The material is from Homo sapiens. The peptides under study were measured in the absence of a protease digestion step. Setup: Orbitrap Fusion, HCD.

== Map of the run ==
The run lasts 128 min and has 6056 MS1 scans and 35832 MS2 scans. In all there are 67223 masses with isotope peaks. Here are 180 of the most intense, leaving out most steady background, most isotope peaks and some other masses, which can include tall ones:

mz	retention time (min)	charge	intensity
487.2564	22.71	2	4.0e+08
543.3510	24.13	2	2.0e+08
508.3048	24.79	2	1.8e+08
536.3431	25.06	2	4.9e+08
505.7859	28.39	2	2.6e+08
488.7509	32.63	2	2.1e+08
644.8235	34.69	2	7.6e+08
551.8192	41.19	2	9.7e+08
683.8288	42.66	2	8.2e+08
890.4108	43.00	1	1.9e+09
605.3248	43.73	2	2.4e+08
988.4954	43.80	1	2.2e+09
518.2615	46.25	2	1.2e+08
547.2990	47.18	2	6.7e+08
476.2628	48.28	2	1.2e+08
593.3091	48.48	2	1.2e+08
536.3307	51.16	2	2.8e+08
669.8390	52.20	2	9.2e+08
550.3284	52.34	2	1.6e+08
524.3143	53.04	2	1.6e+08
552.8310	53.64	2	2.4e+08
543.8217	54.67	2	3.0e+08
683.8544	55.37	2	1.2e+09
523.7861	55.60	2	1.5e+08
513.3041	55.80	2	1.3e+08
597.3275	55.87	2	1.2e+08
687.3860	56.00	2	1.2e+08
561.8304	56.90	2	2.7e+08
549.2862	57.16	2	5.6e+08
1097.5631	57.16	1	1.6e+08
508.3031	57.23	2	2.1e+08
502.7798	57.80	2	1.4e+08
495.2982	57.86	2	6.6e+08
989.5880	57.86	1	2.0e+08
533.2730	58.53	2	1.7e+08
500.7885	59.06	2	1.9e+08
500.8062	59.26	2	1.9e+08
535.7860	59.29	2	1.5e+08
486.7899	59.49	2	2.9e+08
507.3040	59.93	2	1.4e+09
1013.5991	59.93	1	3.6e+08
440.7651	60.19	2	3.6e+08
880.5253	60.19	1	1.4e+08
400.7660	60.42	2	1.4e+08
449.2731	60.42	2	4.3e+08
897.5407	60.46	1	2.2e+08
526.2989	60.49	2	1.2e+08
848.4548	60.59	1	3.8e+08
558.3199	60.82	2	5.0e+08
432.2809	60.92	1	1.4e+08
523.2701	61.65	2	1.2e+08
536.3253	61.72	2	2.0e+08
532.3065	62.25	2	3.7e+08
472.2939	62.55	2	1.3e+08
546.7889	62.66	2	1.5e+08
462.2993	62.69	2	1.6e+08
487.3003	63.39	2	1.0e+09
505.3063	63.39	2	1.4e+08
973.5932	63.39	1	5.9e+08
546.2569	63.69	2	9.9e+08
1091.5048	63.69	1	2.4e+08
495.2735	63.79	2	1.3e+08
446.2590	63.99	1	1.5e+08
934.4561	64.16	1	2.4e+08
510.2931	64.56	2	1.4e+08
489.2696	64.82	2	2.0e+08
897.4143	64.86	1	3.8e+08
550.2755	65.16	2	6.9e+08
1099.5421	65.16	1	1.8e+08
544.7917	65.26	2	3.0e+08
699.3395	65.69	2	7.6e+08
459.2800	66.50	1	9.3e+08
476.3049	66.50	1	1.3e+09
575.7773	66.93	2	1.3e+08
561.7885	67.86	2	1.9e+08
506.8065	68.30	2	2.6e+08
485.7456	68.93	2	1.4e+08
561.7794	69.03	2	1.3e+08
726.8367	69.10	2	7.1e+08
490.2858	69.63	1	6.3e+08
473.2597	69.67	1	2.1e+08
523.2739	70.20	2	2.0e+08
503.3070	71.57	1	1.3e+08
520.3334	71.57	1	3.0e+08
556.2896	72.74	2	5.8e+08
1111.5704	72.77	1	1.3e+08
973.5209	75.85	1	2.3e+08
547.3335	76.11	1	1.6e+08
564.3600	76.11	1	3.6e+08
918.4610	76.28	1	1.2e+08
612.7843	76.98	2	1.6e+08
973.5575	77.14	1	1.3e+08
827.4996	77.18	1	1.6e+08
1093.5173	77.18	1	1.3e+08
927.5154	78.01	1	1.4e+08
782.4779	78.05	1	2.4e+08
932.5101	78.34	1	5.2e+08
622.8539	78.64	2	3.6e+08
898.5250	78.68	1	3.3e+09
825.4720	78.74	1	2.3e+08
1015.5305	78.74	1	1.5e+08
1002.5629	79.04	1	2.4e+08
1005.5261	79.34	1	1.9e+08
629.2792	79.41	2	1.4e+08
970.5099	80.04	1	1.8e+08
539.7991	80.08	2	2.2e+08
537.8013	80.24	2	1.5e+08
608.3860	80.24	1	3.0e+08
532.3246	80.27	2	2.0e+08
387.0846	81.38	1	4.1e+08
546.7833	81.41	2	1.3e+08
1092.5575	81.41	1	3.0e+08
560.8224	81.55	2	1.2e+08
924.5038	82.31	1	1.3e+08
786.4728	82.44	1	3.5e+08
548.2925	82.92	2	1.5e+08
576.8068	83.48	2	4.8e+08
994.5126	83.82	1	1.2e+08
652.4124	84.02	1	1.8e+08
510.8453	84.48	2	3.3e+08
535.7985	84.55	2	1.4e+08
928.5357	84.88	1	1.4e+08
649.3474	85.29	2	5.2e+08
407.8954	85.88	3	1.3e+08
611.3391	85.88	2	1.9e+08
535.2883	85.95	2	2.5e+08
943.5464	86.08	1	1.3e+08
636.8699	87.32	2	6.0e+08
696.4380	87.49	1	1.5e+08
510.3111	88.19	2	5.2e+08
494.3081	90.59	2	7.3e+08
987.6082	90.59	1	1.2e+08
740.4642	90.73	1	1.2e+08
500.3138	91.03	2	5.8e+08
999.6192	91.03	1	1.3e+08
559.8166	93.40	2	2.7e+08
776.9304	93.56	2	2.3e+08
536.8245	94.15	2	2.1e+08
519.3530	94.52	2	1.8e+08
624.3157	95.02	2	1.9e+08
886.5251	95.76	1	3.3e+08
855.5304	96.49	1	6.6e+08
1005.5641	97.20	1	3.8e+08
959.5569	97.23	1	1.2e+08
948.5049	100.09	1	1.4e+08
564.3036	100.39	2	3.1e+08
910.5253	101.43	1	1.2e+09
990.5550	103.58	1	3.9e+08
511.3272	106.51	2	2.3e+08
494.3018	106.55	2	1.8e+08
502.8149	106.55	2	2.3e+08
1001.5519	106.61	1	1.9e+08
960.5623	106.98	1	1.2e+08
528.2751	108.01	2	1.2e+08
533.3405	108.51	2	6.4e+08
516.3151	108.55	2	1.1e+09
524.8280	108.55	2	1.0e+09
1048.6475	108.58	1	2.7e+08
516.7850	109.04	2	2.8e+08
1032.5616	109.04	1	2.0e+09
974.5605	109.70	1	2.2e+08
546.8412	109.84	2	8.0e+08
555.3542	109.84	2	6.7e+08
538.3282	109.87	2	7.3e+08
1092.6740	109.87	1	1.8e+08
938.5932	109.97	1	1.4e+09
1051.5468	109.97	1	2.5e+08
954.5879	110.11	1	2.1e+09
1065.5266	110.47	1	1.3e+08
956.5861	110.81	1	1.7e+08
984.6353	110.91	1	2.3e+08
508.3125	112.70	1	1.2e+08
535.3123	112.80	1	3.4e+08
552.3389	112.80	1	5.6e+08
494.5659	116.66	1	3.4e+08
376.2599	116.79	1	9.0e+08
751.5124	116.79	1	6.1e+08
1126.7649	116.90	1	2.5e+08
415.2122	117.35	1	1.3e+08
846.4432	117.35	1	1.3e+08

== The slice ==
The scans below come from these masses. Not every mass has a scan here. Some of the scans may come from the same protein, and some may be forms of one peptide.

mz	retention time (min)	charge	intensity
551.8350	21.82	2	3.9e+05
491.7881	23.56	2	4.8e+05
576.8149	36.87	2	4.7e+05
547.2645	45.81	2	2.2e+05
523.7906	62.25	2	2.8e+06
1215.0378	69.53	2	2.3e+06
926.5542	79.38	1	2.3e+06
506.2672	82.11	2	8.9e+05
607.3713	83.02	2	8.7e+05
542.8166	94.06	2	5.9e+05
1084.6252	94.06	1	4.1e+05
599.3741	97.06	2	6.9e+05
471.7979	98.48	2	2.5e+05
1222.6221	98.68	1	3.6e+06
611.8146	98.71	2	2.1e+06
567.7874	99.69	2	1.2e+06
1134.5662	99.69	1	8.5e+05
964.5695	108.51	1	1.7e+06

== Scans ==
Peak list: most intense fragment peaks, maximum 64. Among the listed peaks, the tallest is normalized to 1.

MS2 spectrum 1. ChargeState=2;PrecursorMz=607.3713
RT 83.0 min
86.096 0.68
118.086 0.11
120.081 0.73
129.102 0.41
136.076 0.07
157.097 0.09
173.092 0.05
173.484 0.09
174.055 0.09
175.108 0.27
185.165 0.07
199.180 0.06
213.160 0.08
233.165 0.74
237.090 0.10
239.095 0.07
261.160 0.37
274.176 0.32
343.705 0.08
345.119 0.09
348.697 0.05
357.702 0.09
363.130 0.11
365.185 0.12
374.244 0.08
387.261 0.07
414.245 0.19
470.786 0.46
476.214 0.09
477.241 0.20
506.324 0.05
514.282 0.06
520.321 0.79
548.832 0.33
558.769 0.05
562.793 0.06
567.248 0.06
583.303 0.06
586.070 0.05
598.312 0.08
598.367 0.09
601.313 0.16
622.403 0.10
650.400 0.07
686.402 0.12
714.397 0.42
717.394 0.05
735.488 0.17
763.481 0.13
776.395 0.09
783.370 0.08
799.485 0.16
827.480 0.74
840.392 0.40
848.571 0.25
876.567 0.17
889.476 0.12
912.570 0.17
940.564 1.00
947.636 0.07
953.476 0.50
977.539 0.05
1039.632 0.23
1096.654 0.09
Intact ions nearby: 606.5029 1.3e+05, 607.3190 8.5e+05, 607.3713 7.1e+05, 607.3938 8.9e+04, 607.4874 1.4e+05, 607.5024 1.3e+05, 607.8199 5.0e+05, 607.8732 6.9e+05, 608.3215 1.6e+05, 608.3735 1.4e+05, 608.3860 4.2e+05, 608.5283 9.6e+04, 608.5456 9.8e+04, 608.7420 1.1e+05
Peak labels:
- imm L/I, 86.096
- y1, 118.086
- y2-H2O, 157.097
- y2, 175.108
- IV-CO internal, 185.165
- IV internal, 213.160
- y3, 274.176
- b6-H2O++, 348.697
- b6++, 357.702
- y4, 387.261
- b7++, 414.245
- b8++, 470.786
- b4, 514.282
- b9++, 520.321
- b10++, 548.832
- b5-H2O, 583.303
- precursor-H2O++, 598.367
- b5, 601.313
- b6-CH4SO, 650.400
- a6, 686.402
- b6, 714.397
- b7-CH4SO, 763.481
- a7, 799.485
- b7, 827.480
- b8-CH4SO, 876.567
- a8, 912.570
- b8, 940.564
- b9, 1039.632
- b10, 1096.654
Best hit: RLPM(ox)SIIIVGV
Est. probability: 99%

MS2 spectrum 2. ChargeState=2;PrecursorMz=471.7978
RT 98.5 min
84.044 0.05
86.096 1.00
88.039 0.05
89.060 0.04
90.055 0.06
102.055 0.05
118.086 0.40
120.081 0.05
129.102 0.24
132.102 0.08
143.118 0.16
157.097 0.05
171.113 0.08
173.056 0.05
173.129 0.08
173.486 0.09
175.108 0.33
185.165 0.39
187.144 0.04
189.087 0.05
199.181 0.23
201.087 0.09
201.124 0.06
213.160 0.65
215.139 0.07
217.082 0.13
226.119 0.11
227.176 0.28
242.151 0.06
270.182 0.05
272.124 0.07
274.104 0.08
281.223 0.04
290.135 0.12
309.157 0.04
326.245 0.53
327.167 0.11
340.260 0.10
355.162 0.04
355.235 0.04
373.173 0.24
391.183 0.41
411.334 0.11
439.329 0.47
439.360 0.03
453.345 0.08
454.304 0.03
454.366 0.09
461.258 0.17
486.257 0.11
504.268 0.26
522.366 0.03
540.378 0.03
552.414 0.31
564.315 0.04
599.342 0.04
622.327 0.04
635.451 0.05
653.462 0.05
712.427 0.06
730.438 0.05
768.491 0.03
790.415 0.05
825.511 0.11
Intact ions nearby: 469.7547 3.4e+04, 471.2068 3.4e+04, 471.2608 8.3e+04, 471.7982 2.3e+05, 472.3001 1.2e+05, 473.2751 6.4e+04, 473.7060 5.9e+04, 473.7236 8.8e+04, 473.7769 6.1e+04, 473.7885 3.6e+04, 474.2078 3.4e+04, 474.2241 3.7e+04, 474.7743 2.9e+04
Peak labels:
- imm L/I, 86.096
- imm D, 88.039
- y1, 118.086
- y2-H2O, 157.097
- DG internal, 173.056
- y2, 175.108
- a2, 185.165
- IT-CO internal, 187.144
- TD-CO internal, 189.087
- LL-CO internal, 199.181
- b2, 213.160
- IT internal, 215.139
- TD internal, 217.082
- LL internal, 227.176
- y3-H2O, 272.124
- TDG internal, 274.104
- y3, 290.135
- b3, 326.245
- LLI internal, 340.260
- y4-H2O, 373.173
- y4, 391.183
- a4, 411.334
- b4, 439.329
- LLII internal, 453.345
- y5-H2O, 486.257
- y5, 504.268
- b5, 552.414
- y6-H2O, 599.342
- b6-H2O, 635.451
- b6, 653.462
- y7-H2O, 712.427
- y7, 730.438
- b7, 768.491
- b8, 825.511
Best hit: VLLIITDGV
Est. probability: 80%
Alternatives: VLLLLTDGV (15%)

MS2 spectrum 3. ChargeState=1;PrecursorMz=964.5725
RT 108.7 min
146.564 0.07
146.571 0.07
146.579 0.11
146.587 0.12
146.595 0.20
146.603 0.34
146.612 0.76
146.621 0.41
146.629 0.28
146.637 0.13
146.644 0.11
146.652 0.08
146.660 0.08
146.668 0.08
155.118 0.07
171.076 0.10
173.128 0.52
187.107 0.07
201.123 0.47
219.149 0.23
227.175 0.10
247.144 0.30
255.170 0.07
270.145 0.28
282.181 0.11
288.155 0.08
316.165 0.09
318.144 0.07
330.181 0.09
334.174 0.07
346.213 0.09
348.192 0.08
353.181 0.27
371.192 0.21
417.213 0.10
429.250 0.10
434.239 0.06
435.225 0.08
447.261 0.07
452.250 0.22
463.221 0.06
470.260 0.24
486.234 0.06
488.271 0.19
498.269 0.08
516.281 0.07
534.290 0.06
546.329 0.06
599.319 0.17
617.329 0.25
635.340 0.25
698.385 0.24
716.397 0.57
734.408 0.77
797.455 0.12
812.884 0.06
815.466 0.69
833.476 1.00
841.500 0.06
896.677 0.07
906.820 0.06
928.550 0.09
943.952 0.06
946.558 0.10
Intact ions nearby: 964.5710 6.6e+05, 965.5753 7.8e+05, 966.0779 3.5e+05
Peak labels:
- a2, 173.128
- b2, 201.123
- VF-CO internal, 219.149
- VF internal, 247.144
- b3, 288.155
- TVF-H2O internal, 330.181
- VFV internal, 346.213
- TVF internal, 348.192
- b4-H2O, 371.192
- STVF internal, 435.225
- TVFV internal, 447.261
- b5-H2O, 470.260
- b5, 488.271
- b6-H2O, 617.329
- b6, 635.340
- b7-H2O, 716.397
- b7, 734.408
- b8-H2O, 815.466
- b8, 833.476
- precursor-H2O, 946.558
Best hit: SLSTVFVVL
Est. probability: 99%

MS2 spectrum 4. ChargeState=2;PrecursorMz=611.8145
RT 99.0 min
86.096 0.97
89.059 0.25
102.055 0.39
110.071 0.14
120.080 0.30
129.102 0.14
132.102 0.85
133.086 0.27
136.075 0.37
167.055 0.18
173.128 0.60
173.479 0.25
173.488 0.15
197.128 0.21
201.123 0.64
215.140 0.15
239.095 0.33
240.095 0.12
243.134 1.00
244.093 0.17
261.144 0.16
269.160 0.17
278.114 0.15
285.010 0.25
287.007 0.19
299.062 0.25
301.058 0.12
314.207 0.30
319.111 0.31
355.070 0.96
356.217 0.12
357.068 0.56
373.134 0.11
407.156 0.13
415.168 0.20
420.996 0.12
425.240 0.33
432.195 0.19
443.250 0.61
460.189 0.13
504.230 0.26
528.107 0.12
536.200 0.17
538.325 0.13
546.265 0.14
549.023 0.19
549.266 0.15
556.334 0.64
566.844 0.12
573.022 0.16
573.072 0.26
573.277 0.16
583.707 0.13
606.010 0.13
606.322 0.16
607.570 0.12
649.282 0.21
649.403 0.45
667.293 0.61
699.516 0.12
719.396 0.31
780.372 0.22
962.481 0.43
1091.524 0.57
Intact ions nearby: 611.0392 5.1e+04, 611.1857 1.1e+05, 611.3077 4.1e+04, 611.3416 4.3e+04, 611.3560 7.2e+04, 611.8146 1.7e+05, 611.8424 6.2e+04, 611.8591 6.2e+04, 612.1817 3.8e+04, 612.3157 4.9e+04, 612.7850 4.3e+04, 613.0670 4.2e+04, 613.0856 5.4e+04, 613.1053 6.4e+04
Peak labels:
- imm L/I, 86.096
- imm E, 102.055
- y1, 132.102
- imm Y, 136.075
- a2, 173.128
- b2, 201.123
- y2-H2O, 243.134
- NE internal, 244.093
- y2, 261.144
- YN internal, 278.114
- b3, 314.207
- LLE internal, 356.217
- NEE internal, 373.134
- YNE internal, 407.156
- b4-H2O, 425.240
- b4, 443.250
- y4, 504.230
- YNEE internal, 536.200
- b5-H2O, 538.325
- b5, 556.334
- y5-H2O, 649.282
- y5, 667.293
- b6, 719.396
- y6, 780.372
- b8, 962.481
- b9, 1091.524
Best hit: SLLEIYNEEL
Est. probability: 99%

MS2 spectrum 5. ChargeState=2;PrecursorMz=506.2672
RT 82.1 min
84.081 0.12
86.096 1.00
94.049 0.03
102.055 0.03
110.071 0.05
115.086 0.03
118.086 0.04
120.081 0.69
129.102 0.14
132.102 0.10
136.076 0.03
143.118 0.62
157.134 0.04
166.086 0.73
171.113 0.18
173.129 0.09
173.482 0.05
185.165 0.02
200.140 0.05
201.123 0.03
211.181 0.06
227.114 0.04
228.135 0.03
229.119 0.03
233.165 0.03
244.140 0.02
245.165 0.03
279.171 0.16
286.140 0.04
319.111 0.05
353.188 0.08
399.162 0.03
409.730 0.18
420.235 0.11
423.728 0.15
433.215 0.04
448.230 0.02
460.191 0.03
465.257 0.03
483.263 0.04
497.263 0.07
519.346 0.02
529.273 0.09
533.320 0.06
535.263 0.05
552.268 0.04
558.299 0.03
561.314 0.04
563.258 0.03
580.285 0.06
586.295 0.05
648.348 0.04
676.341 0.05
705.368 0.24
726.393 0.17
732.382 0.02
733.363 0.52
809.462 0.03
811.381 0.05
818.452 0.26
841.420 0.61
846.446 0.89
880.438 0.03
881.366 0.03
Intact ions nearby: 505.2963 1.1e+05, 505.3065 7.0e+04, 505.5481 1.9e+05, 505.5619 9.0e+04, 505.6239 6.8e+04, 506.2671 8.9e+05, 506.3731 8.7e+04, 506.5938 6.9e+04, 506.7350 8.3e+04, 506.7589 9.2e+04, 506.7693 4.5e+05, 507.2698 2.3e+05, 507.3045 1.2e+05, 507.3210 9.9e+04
Peak labels:
- imm L/I, 86.096
- imm F, 120.081
- a2, 143.118
- y1, 166.086
- b2, 171.113
- LD-CO internal, 201.123
- LD internal, 229.119
- SR internal, 244.140
- y2, 279.171
- b3, 286.140
- b8++, 423.728
- SRGF internal, 448.230
- y4, 483.263
- precursor-H2O++, 497.263
- b5, 529.273
- a6, 558.299
- b6, 586.295
- a7, 705.368
- y6, 726.393
- b7, 733.363
- a8, 818.452
- y7, 841.420
- b8, 846.446
Best hit: GLDSRGFLF
Est. probability: 99%

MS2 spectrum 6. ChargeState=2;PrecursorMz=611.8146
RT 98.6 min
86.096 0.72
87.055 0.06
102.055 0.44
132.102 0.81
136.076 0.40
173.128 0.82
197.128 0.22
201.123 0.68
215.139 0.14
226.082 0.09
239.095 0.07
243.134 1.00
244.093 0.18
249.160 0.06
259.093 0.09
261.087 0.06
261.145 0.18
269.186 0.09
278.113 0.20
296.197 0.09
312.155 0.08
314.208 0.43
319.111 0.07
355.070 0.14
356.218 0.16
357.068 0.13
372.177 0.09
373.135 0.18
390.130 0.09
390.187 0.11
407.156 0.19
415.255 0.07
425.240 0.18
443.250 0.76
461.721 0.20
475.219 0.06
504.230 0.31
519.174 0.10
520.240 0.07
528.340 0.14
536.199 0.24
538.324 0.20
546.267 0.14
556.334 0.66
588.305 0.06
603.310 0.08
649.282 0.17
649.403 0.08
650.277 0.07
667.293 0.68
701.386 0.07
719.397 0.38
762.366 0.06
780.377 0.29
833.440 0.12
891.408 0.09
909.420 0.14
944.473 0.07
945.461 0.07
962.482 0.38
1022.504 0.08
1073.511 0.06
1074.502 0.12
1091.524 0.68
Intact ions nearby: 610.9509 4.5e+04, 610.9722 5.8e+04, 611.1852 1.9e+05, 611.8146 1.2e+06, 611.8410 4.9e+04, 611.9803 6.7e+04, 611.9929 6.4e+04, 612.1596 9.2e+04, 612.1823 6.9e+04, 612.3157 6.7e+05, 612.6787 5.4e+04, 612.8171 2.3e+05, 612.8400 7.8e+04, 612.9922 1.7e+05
The same precursor as scan 4 and at about the same time. Shared peaks include that scan's b6, b8, b9, y1, y2, y4, y5 and y6.
Peak labels:
- imm L/I, 86.096
- imm N, 87.055
- imm E, 102.055
- y1, 132.102
- imm Y, 136.076
- a2, 173.128
- b2, 201.123
- NE-H2O internal, 226.082
- y2-H2O, 243.134
- NE internal, 244.093
- EE internal, 259.093
- y2, 261.145
- YN internal, 278.113
- b3-H2O, 296.197
- b3, 314.208
- LLE internal, 356.218
- y3-H2O, 372.177
- NEE internal, 373.135
- y3, 390.187
- YNE internal, 407.156
- a4, 415.255
- b4-H2O, 425.240
- b4, 443.250
- y4, 504.230
- EIYN internal, 520.240
- a5, 528.340
- YNEE internal, 536.199
- b5-H2O, 538.324
- b5, 556.334
- y5-H2O, 649.282
- y5, 667.293
- b6-H2O, 701.386
- b6, 719.397
- y6-H2O, 762.366
- y6, 780.377
- b7, 833.440
- y7-H2O, 891.408
- y7, 909.420
- b8-H2O, 944.473
- b8-NH3, 945.461
- b8, 962.482
- y8, 1022.504
- b9-H2O, 1073.511
- b9-NH3, 1074.502
- b9, 1091.524
Best hit: SLLEIYNEEL
Est. probability: 99%

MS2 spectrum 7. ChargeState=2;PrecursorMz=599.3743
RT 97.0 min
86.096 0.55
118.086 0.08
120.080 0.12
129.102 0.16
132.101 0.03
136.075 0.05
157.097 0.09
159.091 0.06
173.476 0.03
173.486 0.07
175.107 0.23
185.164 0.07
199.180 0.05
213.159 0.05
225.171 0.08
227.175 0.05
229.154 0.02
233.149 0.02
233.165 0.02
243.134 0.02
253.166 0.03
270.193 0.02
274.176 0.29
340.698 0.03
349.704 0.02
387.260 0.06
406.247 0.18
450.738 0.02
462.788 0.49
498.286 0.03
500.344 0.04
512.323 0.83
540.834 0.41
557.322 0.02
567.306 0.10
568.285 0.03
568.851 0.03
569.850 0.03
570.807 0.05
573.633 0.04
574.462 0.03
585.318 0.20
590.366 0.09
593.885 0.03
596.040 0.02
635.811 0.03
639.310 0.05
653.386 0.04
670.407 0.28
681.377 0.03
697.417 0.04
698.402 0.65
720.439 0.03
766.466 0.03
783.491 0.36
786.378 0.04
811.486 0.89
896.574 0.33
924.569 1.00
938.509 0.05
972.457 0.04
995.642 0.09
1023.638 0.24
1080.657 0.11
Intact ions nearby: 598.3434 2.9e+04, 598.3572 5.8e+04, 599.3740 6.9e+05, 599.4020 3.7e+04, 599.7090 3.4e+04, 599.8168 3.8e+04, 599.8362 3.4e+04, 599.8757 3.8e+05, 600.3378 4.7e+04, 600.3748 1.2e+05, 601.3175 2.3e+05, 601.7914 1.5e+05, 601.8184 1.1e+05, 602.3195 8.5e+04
Against scan 1, this peptide measures about 15.99 Da lighter. The peaks in common include that scan's y1, y2, y3 and y4. Shifted by that mass, divided by the ion's charge: that scan's b4 to 498.286, b5 to 585.318, b6 to 698.402, b6++ to 349.704, b7 to 811.486.
Peak labels:
- imm L/I, 86.096
- y1, 118.086
- y2-H2O, 157.097
- y2, 175.107
- IV-CO internal, 185.164
- II-CO internal, 199.180
- IV internal, 213.159
- II internal, 227.175
- b2-NH3, 253.166
- b2, 270.193
- y3, 274.176
- b6-H2O++, 340.698
- b6++, 349.704
- y4, 387.260
- b7++, 406.247
- b8++, 462.788
- b4, 498.286
- y5, 500.344
- b9++, 512.323
- b10++, 540.834
- a5, 557.322
- b5-H2O, 567.306
- b5-NH3, 568.285
- b5, 585.318
- precursor-H2O++, 590.366
- a6, 670.407
- b6-NH3, 681.377
- b6, 698.402
- a7, 783.491
- b7, 811.486
- a8, 896.574
- b8, 924.569
- a9, 995.642
- b9, 1023.638
- b10, 1080.657
Best hit: RLPMSIIIVGV
Est. probability: 99%

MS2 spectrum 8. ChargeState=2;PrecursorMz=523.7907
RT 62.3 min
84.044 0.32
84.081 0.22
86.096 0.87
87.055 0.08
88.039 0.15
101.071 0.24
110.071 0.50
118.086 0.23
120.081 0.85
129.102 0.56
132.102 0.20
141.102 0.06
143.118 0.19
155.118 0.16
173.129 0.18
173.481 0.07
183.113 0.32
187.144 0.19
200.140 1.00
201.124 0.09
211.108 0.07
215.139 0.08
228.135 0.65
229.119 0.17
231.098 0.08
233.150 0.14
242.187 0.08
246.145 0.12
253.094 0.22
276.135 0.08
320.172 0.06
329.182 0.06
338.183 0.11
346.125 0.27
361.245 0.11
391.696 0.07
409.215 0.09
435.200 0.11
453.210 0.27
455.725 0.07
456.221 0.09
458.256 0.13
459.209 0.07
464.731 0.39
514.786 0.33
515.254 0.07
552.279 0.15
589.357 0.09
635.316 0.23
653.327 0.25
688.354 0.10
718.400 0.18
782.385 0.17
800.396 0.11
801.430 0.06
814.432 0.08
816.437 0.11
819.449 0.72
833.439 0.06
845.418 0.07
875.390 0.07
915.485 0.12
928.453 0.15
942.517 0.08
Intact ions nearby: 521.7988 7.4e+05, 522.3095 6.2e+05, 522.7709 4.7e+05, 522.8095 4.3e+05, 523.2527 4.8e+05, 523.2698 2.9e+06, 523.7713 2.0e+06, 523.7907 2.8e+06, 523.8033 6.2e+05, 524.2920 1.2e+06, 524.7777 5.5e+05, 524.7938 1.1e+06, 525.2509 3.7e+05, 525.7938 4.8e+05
Peak labels:
- imm E-H2O, 84.044
- imm K-NH3, 84.081
- imm L/I, 86.096
- a1, 87.055
- imm D, 88.039
- y1, 132.102
- a2, 200.140
- b2-NH3, 211.108
- y2-H2O, 215.139
- b2, 228.135
- y2, 233.150
- b3, 329.182
- TED internal, 346.125
- y3, 361.245
- y8-NH3++, 458.256
- LTED internal, 459.209
- precursor-H2O++, 514.786
- y5, 589.357
- y6, 718.400
- y7-H2O, 801.430
- b7, 814.432
- y7, 819.449
- b8, 915.485
Best hit: NLTEDLKTI
Est. probability: 98%
Probably mixed in: SIHDVTFQV/2 at m/z 523.27, with y1 118.086, b2 201.124, y2 246.145, b3 338.183, b4 453.210, b5 552.279, b6 653.327, b7 800.396, y7 845.418, b8 928.453

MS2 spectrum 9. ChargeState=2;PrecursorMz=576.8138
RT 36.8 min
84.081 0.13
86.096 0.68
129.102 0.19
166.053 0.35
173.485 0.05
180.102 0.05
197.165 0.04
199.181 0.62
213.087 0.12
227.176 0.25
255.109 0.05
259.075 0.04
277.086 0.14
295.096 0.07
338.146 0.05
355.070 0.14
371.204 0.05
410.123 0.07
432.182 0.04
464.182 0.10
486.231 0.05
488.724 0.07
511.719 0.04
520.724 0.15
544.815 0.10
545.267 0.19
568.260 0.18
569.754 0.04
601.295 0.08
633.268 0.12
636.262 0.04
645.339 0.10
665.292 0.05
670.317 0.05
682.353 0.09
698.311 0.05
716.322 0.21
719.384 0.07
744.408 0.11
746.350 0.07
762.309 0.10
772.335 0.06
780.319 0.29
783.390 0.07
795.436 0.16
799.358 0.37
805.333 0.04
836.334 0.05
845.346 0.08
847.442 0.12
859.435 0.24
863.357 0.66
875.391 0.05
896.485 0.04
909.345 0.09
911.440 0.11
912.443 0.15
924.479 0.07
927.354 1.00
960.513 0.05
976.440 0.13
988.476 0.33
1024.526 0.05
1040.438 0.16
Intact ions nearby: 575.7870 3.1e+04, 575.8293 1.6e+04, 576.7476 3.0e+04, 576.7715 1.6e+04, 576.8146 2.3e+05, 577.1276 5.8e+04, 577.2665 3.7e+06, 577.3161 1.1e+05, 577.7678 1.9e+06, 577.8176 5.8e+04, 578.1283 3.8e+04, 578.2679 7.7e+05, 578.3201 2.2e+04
Peak labels:
- imm K-NH3, 84.081
- imm L/I, 86.096
- y1, 166.053
- precursor-CH4SO++, 544.815
- y6-CH4SO, 719.384
- y6, 783.390
- y7-CH4SO, 847.442
- y7, 911.440
- y8, 1024.526
Best hit: KIQSFINRM(ox)
Est. probability: 90%

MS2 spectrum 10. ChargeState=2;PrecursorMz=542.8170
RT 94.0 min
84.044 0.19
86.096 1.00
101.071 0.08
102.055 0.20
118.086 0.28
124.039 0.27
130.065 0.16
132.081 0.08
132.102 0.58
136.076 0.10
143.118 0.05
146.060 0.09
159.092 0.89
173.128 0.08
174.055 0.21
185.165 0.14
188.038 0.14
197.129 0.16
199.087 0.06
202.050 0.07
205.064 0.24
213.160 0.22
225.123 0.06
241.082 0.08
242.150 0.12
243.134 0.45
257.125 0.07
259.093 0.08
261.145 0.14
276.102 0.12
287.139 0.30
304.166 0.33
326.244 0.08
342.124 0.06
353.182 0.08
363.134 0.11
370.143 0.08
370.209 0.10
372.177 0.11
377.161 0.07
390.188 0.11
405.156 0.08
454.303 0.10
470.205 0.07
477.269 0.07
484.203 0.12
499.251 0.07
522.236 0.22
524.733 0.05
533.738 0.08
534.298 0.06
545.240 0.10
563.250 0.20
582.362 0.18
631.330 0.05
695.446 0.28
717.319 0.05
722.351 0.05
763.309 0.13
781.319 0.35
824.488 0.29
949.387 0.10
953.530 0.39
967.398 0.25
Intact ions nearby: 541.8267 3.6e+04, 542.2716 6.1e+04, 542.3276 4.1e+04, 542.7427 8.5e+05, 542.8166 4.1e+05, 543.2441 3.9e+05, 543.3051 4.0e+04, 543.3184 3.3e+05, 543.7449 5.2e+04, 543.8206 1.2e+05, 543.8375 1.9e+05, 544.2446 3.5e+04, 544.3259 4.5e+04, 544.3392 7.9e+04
Peak labels:
- imm E-H2O, 84.044
- imm L/I, 86.096
- imm Q, 101.071
- imm E, 102.055
- y1, 132.102
- a2, 185.165
- b2, 213.160
- y2-H2O, 243.134
- y2, 261.145
- b3, 326.244
- LQQ internal, 370.209
- y3-H2O, 372.177
- y3, 390.188
- b4, 454.303
- QQIE internal, 499.251
- precursor-NH3++, 534.298
- b5, 582.362
- y5, 631.330
- b6, 695.446
- b7, 824.488
- b8, 953.530
Best hit: VLLQQIEEL
Est. probability: 99%

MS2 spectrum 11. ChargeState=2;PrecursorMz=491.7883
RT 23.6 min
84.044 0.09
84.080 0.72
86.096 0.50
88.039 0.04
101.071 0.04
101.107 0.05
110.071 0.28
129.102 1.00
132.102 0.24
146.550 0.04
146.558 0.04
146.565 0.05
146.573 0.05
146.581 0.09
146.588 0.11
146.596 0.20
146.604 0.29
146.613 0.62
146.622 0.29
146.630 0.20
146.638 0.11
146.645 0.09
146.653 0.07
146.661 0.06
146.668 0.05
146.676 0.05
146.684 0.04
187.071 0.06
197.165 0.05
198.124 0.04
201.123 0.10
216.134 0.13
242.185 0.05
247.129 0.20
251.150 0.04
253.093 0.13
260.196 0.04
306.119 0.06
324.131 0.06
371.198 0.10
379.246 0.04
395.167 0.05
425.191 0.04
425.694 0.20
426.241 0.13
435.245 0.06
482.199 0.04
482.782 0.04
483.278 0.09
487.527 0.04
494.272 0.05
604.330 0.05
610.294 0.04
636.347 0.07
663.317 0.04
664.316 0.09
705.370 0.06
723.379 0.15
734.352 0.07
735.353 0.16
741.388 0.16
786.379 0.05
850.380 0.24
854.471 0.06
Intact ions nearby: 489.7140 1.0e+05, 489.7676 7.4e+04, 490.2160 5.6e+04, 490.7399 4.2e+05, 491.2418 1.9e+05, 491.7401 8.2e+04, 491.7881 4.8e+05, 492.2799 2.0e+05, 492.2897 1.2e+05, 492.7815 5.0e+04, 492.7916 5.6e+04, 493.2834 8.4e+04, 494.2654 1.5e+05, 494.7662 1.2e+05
Peak labels:
- imm K-NH3, 84.080
- imm L/I, 86.096
- imm D, 88.039
- a1, 101.107
- imm H, 110.071
- y1, 132.102
- y4-NH3++, 201.123
- b2, 242.185
- y2, 260.196
- HDA internal, 324.131
- y7++, 371.198
- b3, 379.246
- HDAA internal, 395.167
- b8++, 426.241
- precursor-H2O++, 482.782
- precursor-NH3++, 483.278
- b4, 494.272
- y6, 604.330
- b6, 636.347
- b7-H2O, 705.370
- b7, 723.379
- y7, 741.388
- y8, 854.471
Best hit: KLHDAASKL
Est. probability: 99%

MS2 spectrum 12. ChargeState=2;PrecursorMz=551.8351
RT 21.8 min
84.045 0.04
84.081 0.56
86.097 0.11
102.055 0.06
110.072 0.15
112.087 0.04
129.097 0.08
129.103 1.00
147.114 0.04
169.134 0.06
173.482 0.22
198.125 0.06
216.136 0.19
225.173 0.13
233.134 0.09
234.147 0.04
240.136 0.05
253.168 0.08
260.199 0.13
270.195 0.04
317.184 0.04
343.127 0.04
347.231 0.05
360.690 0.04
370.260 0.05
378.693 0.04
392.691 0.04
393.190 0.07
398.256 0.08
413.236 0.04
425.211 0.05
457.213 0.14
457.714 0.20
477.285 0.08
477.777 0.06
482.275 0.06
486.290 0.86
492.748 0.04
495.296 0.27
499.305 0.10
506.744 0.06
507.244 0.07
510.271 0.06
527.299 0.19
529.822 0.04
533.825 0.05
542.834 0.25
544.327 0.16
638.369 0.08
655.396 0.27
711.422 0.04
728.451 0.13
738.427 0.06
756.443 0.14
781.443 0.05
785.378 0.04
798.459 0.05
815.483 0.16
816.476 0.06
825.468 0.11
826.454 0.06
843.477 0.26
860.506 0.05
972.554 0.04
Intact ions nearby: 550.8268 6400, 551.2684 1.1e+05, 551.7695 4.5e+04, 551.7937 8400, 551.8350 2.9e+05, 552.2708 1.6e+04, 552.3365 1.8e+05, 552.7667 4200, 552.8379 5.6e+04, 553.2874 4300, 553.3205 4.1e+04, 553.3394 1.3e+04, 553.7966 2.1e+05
Peak labels:
- imm E-H2O, 84.045
- imm K-NH3, 84.081
- imm L/I, 86.097
- imm E, 102.055
- imm R-NH3, 112.087
- b2-NH3, 253.168
- y2, 260.199
- b2, 270.195
- KTS internal, 317.184
- y3, 347.231
- a3, 370.260
- b3, 398.256
- b7-H2O++, 413.236
- b8-H2O++, 477.285
- b8-NH3++, 477.777
- b8++, 486.290
- a4, 499.305
- b4-NH3, 510.271
- b4, 527.299
- precursor-H2O++, 542.834
- b5-NH3, 638.369
- b5, 655.396
- a6, 728.451
- b6-H2O, 738.427
- b6, 756.443
- a7, 815.483
- b7-H2O, 825.468
- b7-NH3, 826.454
- b7, 843.477
Best hit: RLQEKTSKL
Est. probability: 99%

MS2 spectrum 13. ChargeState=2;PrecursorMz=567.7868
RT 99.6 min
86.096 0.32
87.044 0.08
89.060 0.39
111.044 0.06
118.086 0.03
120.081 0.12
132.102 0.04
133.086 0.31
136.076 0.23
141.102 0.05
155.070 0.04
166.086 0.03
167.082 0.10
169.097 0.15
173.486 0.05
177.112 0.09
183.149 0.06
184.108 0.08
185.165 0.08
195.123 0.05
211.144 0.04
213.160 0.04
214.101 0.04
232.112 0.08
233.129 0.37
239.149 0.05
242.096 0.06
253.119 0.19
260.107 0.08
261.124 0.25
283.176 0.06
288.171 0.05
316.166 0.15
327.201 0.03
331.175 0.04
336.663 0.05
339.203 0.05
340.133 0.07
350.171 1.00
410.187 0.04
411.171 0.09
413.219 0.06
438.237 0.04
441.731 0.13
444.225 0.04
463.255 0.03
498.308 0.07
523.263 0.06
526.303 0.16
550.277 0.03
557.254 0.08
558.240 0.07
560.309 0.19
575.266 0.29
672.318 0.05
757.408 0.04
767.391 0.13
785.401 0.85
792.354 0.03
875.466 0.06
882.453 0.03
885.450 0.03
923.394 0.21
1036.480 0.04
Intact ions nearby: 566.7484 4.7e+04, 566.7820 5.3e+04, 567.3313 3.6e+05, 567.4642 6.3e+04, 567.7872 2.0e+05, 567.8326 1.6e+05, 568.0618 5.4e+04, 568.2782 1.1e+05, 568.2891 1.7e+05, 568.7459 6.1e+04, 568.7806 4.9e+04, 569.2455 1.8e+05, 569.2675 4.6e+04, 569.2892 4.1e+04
Peak labels:
- imm L/I, 86.096
- imm F, 120.081
- imm Y, 136.076
- PA-CO internal, 141.102
- PA internal, 169.097
- PL-CO internal, 183.149
- PL internal, 211.144
- a2, 232.112
- PY-CO internal, 233.129
- b2-H2O, 242.096
- y2, 253.119
- b2, 260.107
- PY internal, 261.124
- PAF internal, 316.166
- b3-NH3, 340.133
- y3, 350.171
- b4-H2O, 410.187
- b4-NH3, 411.171
- PAFP internal, 413.219
- y4, 463.255
- PAFPL internal, 526.303
- b5-H2O, 557.254
- b5-NH3, 558.240
- y5, 560.309
- b5, 575.266
- b6, 672.318
- a7, 757.408
- b7-H2O, 767.391
- b7, 785.401
- y8, 875.466
- b8, 882.453
Best hit: QMPAFPLPYA
Est. probability: 99%

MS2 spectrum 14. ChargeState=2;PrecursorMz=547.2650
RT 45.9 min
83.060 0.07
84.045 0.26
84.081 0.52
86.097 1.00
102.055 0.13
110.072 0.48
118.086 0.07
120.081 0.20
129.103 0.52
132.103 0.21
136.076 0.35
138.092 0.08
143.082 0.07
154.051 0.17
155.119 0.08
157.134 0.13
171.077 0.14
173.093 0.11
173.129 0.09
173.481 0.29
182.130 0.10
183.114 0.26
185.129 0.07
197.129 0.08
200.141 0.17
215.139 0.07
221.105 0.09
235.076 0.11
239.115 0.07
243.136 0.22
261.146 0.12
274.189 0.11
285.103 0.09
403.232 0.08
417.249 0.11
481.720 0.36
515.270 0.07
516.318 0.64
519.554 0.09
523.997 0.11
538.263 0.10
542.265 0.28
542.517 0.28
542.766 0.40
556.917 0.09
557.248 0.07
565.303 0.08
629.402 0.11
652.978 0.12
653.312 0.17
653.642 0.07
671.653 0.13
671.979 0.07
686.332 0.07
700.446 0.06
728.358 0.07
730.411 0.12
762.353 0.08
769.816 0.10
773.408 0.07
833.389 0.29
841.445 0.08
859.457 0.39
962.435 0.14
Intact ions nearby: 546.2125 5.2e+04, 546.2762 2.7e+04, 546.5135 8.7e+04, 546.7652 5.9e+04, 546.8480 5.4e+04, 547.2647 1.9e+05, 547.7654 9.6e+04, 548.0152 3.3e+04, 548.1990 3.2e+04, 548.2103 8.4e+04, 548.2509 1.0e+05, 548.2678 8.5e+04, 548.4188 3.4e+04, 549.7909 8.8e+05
Peak labels:
- imm E-H2O, 84.045
- imm L/I, 86.097
- imm E, 102.055
- y1, 132.103
- b2-CH4SO, 171.077
- b2, 235.076
- y2-H2O, 243.136
- y2, 261.146
- b8++, 481.720
- precursor-CH4SO++, 515.270
- precursor-H2O++, 538.263
- y6, 730.411
- b6, 762.353
- b7, 833.389
- y7-H2O, 841.445
- y7, 859.457
- b8, 962.435
Best hit: SM(ox)EERIAEL
Est. probability: 98%

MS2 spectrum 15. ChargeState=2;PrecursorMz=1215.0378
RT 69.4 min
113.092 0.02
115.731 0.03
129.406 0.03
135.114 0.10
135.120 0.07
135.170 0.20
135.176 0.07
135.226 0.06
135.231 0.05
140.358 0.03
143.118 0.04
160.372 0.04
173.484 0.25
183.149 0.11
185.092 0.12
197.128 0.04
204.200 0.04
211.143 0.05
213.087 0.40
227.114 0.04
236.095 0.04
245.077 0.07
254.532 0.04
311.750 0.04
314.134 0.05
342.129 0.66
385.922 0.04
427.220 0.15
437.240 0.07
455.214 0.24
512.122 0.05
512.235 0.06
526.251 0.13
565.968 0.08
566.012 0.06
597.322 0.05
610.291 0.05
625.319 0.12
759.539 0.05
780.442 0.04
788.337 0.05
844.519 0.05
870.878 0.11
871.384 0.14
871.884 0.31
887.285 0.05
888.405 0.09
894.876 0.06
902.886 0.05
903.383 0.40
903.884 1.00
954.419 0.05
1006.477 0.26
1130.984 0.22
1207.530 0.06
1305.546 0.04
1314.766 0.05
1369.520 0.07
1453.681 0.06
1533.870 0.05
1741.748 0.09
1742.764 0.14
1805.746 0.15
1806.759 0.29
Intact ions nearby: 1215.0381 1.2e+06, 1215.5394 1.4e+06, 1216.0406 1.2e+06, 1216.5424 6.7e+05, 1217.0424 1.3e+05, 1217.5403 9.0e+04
Peak labels: no assignments
Best hit: no reliable match

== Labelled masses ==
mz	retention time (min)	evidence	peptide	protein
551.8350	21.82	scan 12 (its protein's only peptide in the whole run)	RLQEKTSKL	CKAP2 (rests on one peptide)
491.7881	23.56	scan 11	KLHDAASKL	KIF11
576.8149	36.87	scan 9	KIQSFINRM(ox)	CCZ1
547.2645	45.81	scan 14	SM(ox)EERIAEL	SPICE1
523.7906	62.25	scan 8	NLTEDLKTI	KIF11
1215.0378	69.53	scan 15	unassigned	-
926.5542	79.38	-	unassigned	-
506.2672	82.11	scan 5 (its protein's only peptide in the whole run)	GLDSRGFLF	APRT (rests on one peptide)
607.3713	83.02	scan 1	RLPM(ox)SIIIVGV	CPNE3 (or a close relative)
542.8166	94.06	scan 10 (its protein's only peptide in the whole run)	VLLQQIEEL	LUC7L3 (rests on one peptide)
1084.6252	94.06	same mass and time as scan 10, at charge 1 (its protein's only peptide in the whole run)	VLLQQIEEL	LUC7L3 (rests on one peptide)
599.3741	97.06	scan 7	RLPMSIIIVGV	CPNE3 (or a close relative)
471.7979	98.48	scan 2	VLLIITDGV (I or L uncertain)	CPNE3 (or a close relative)
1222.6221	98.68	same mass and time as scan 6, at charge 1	SLLEIYNEEL	KIF11
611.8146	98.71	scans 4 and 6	SLLEIYNEEL	KIF11
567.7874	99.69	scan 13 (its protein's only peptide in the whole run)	QMPAFPLPYA	HGS (rests on one peptide)
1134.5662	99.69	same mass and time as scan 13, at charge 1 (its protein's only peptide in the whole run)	QMPAFPLPYA	HGS (rests on one peptide)
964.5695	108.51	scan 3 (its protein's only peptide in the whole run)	SLSTVFVVL	CEPT1 (rests on one peptide)

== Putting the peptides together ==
- Scans 1, 2 and 7: 2 peptides of Copine-3 (CPNE3, O75131). These scans cover residues 422-430 and 446-456 of its 537 residues. Each could also come from a close relative.
- Scans 4, 6, 8 and 11: 3 peptides of Kinesin-like protein KIF11 (KIF11, P52732). These scans cover residues 159-168, 491-499 and 706-714 of its 1056 residues.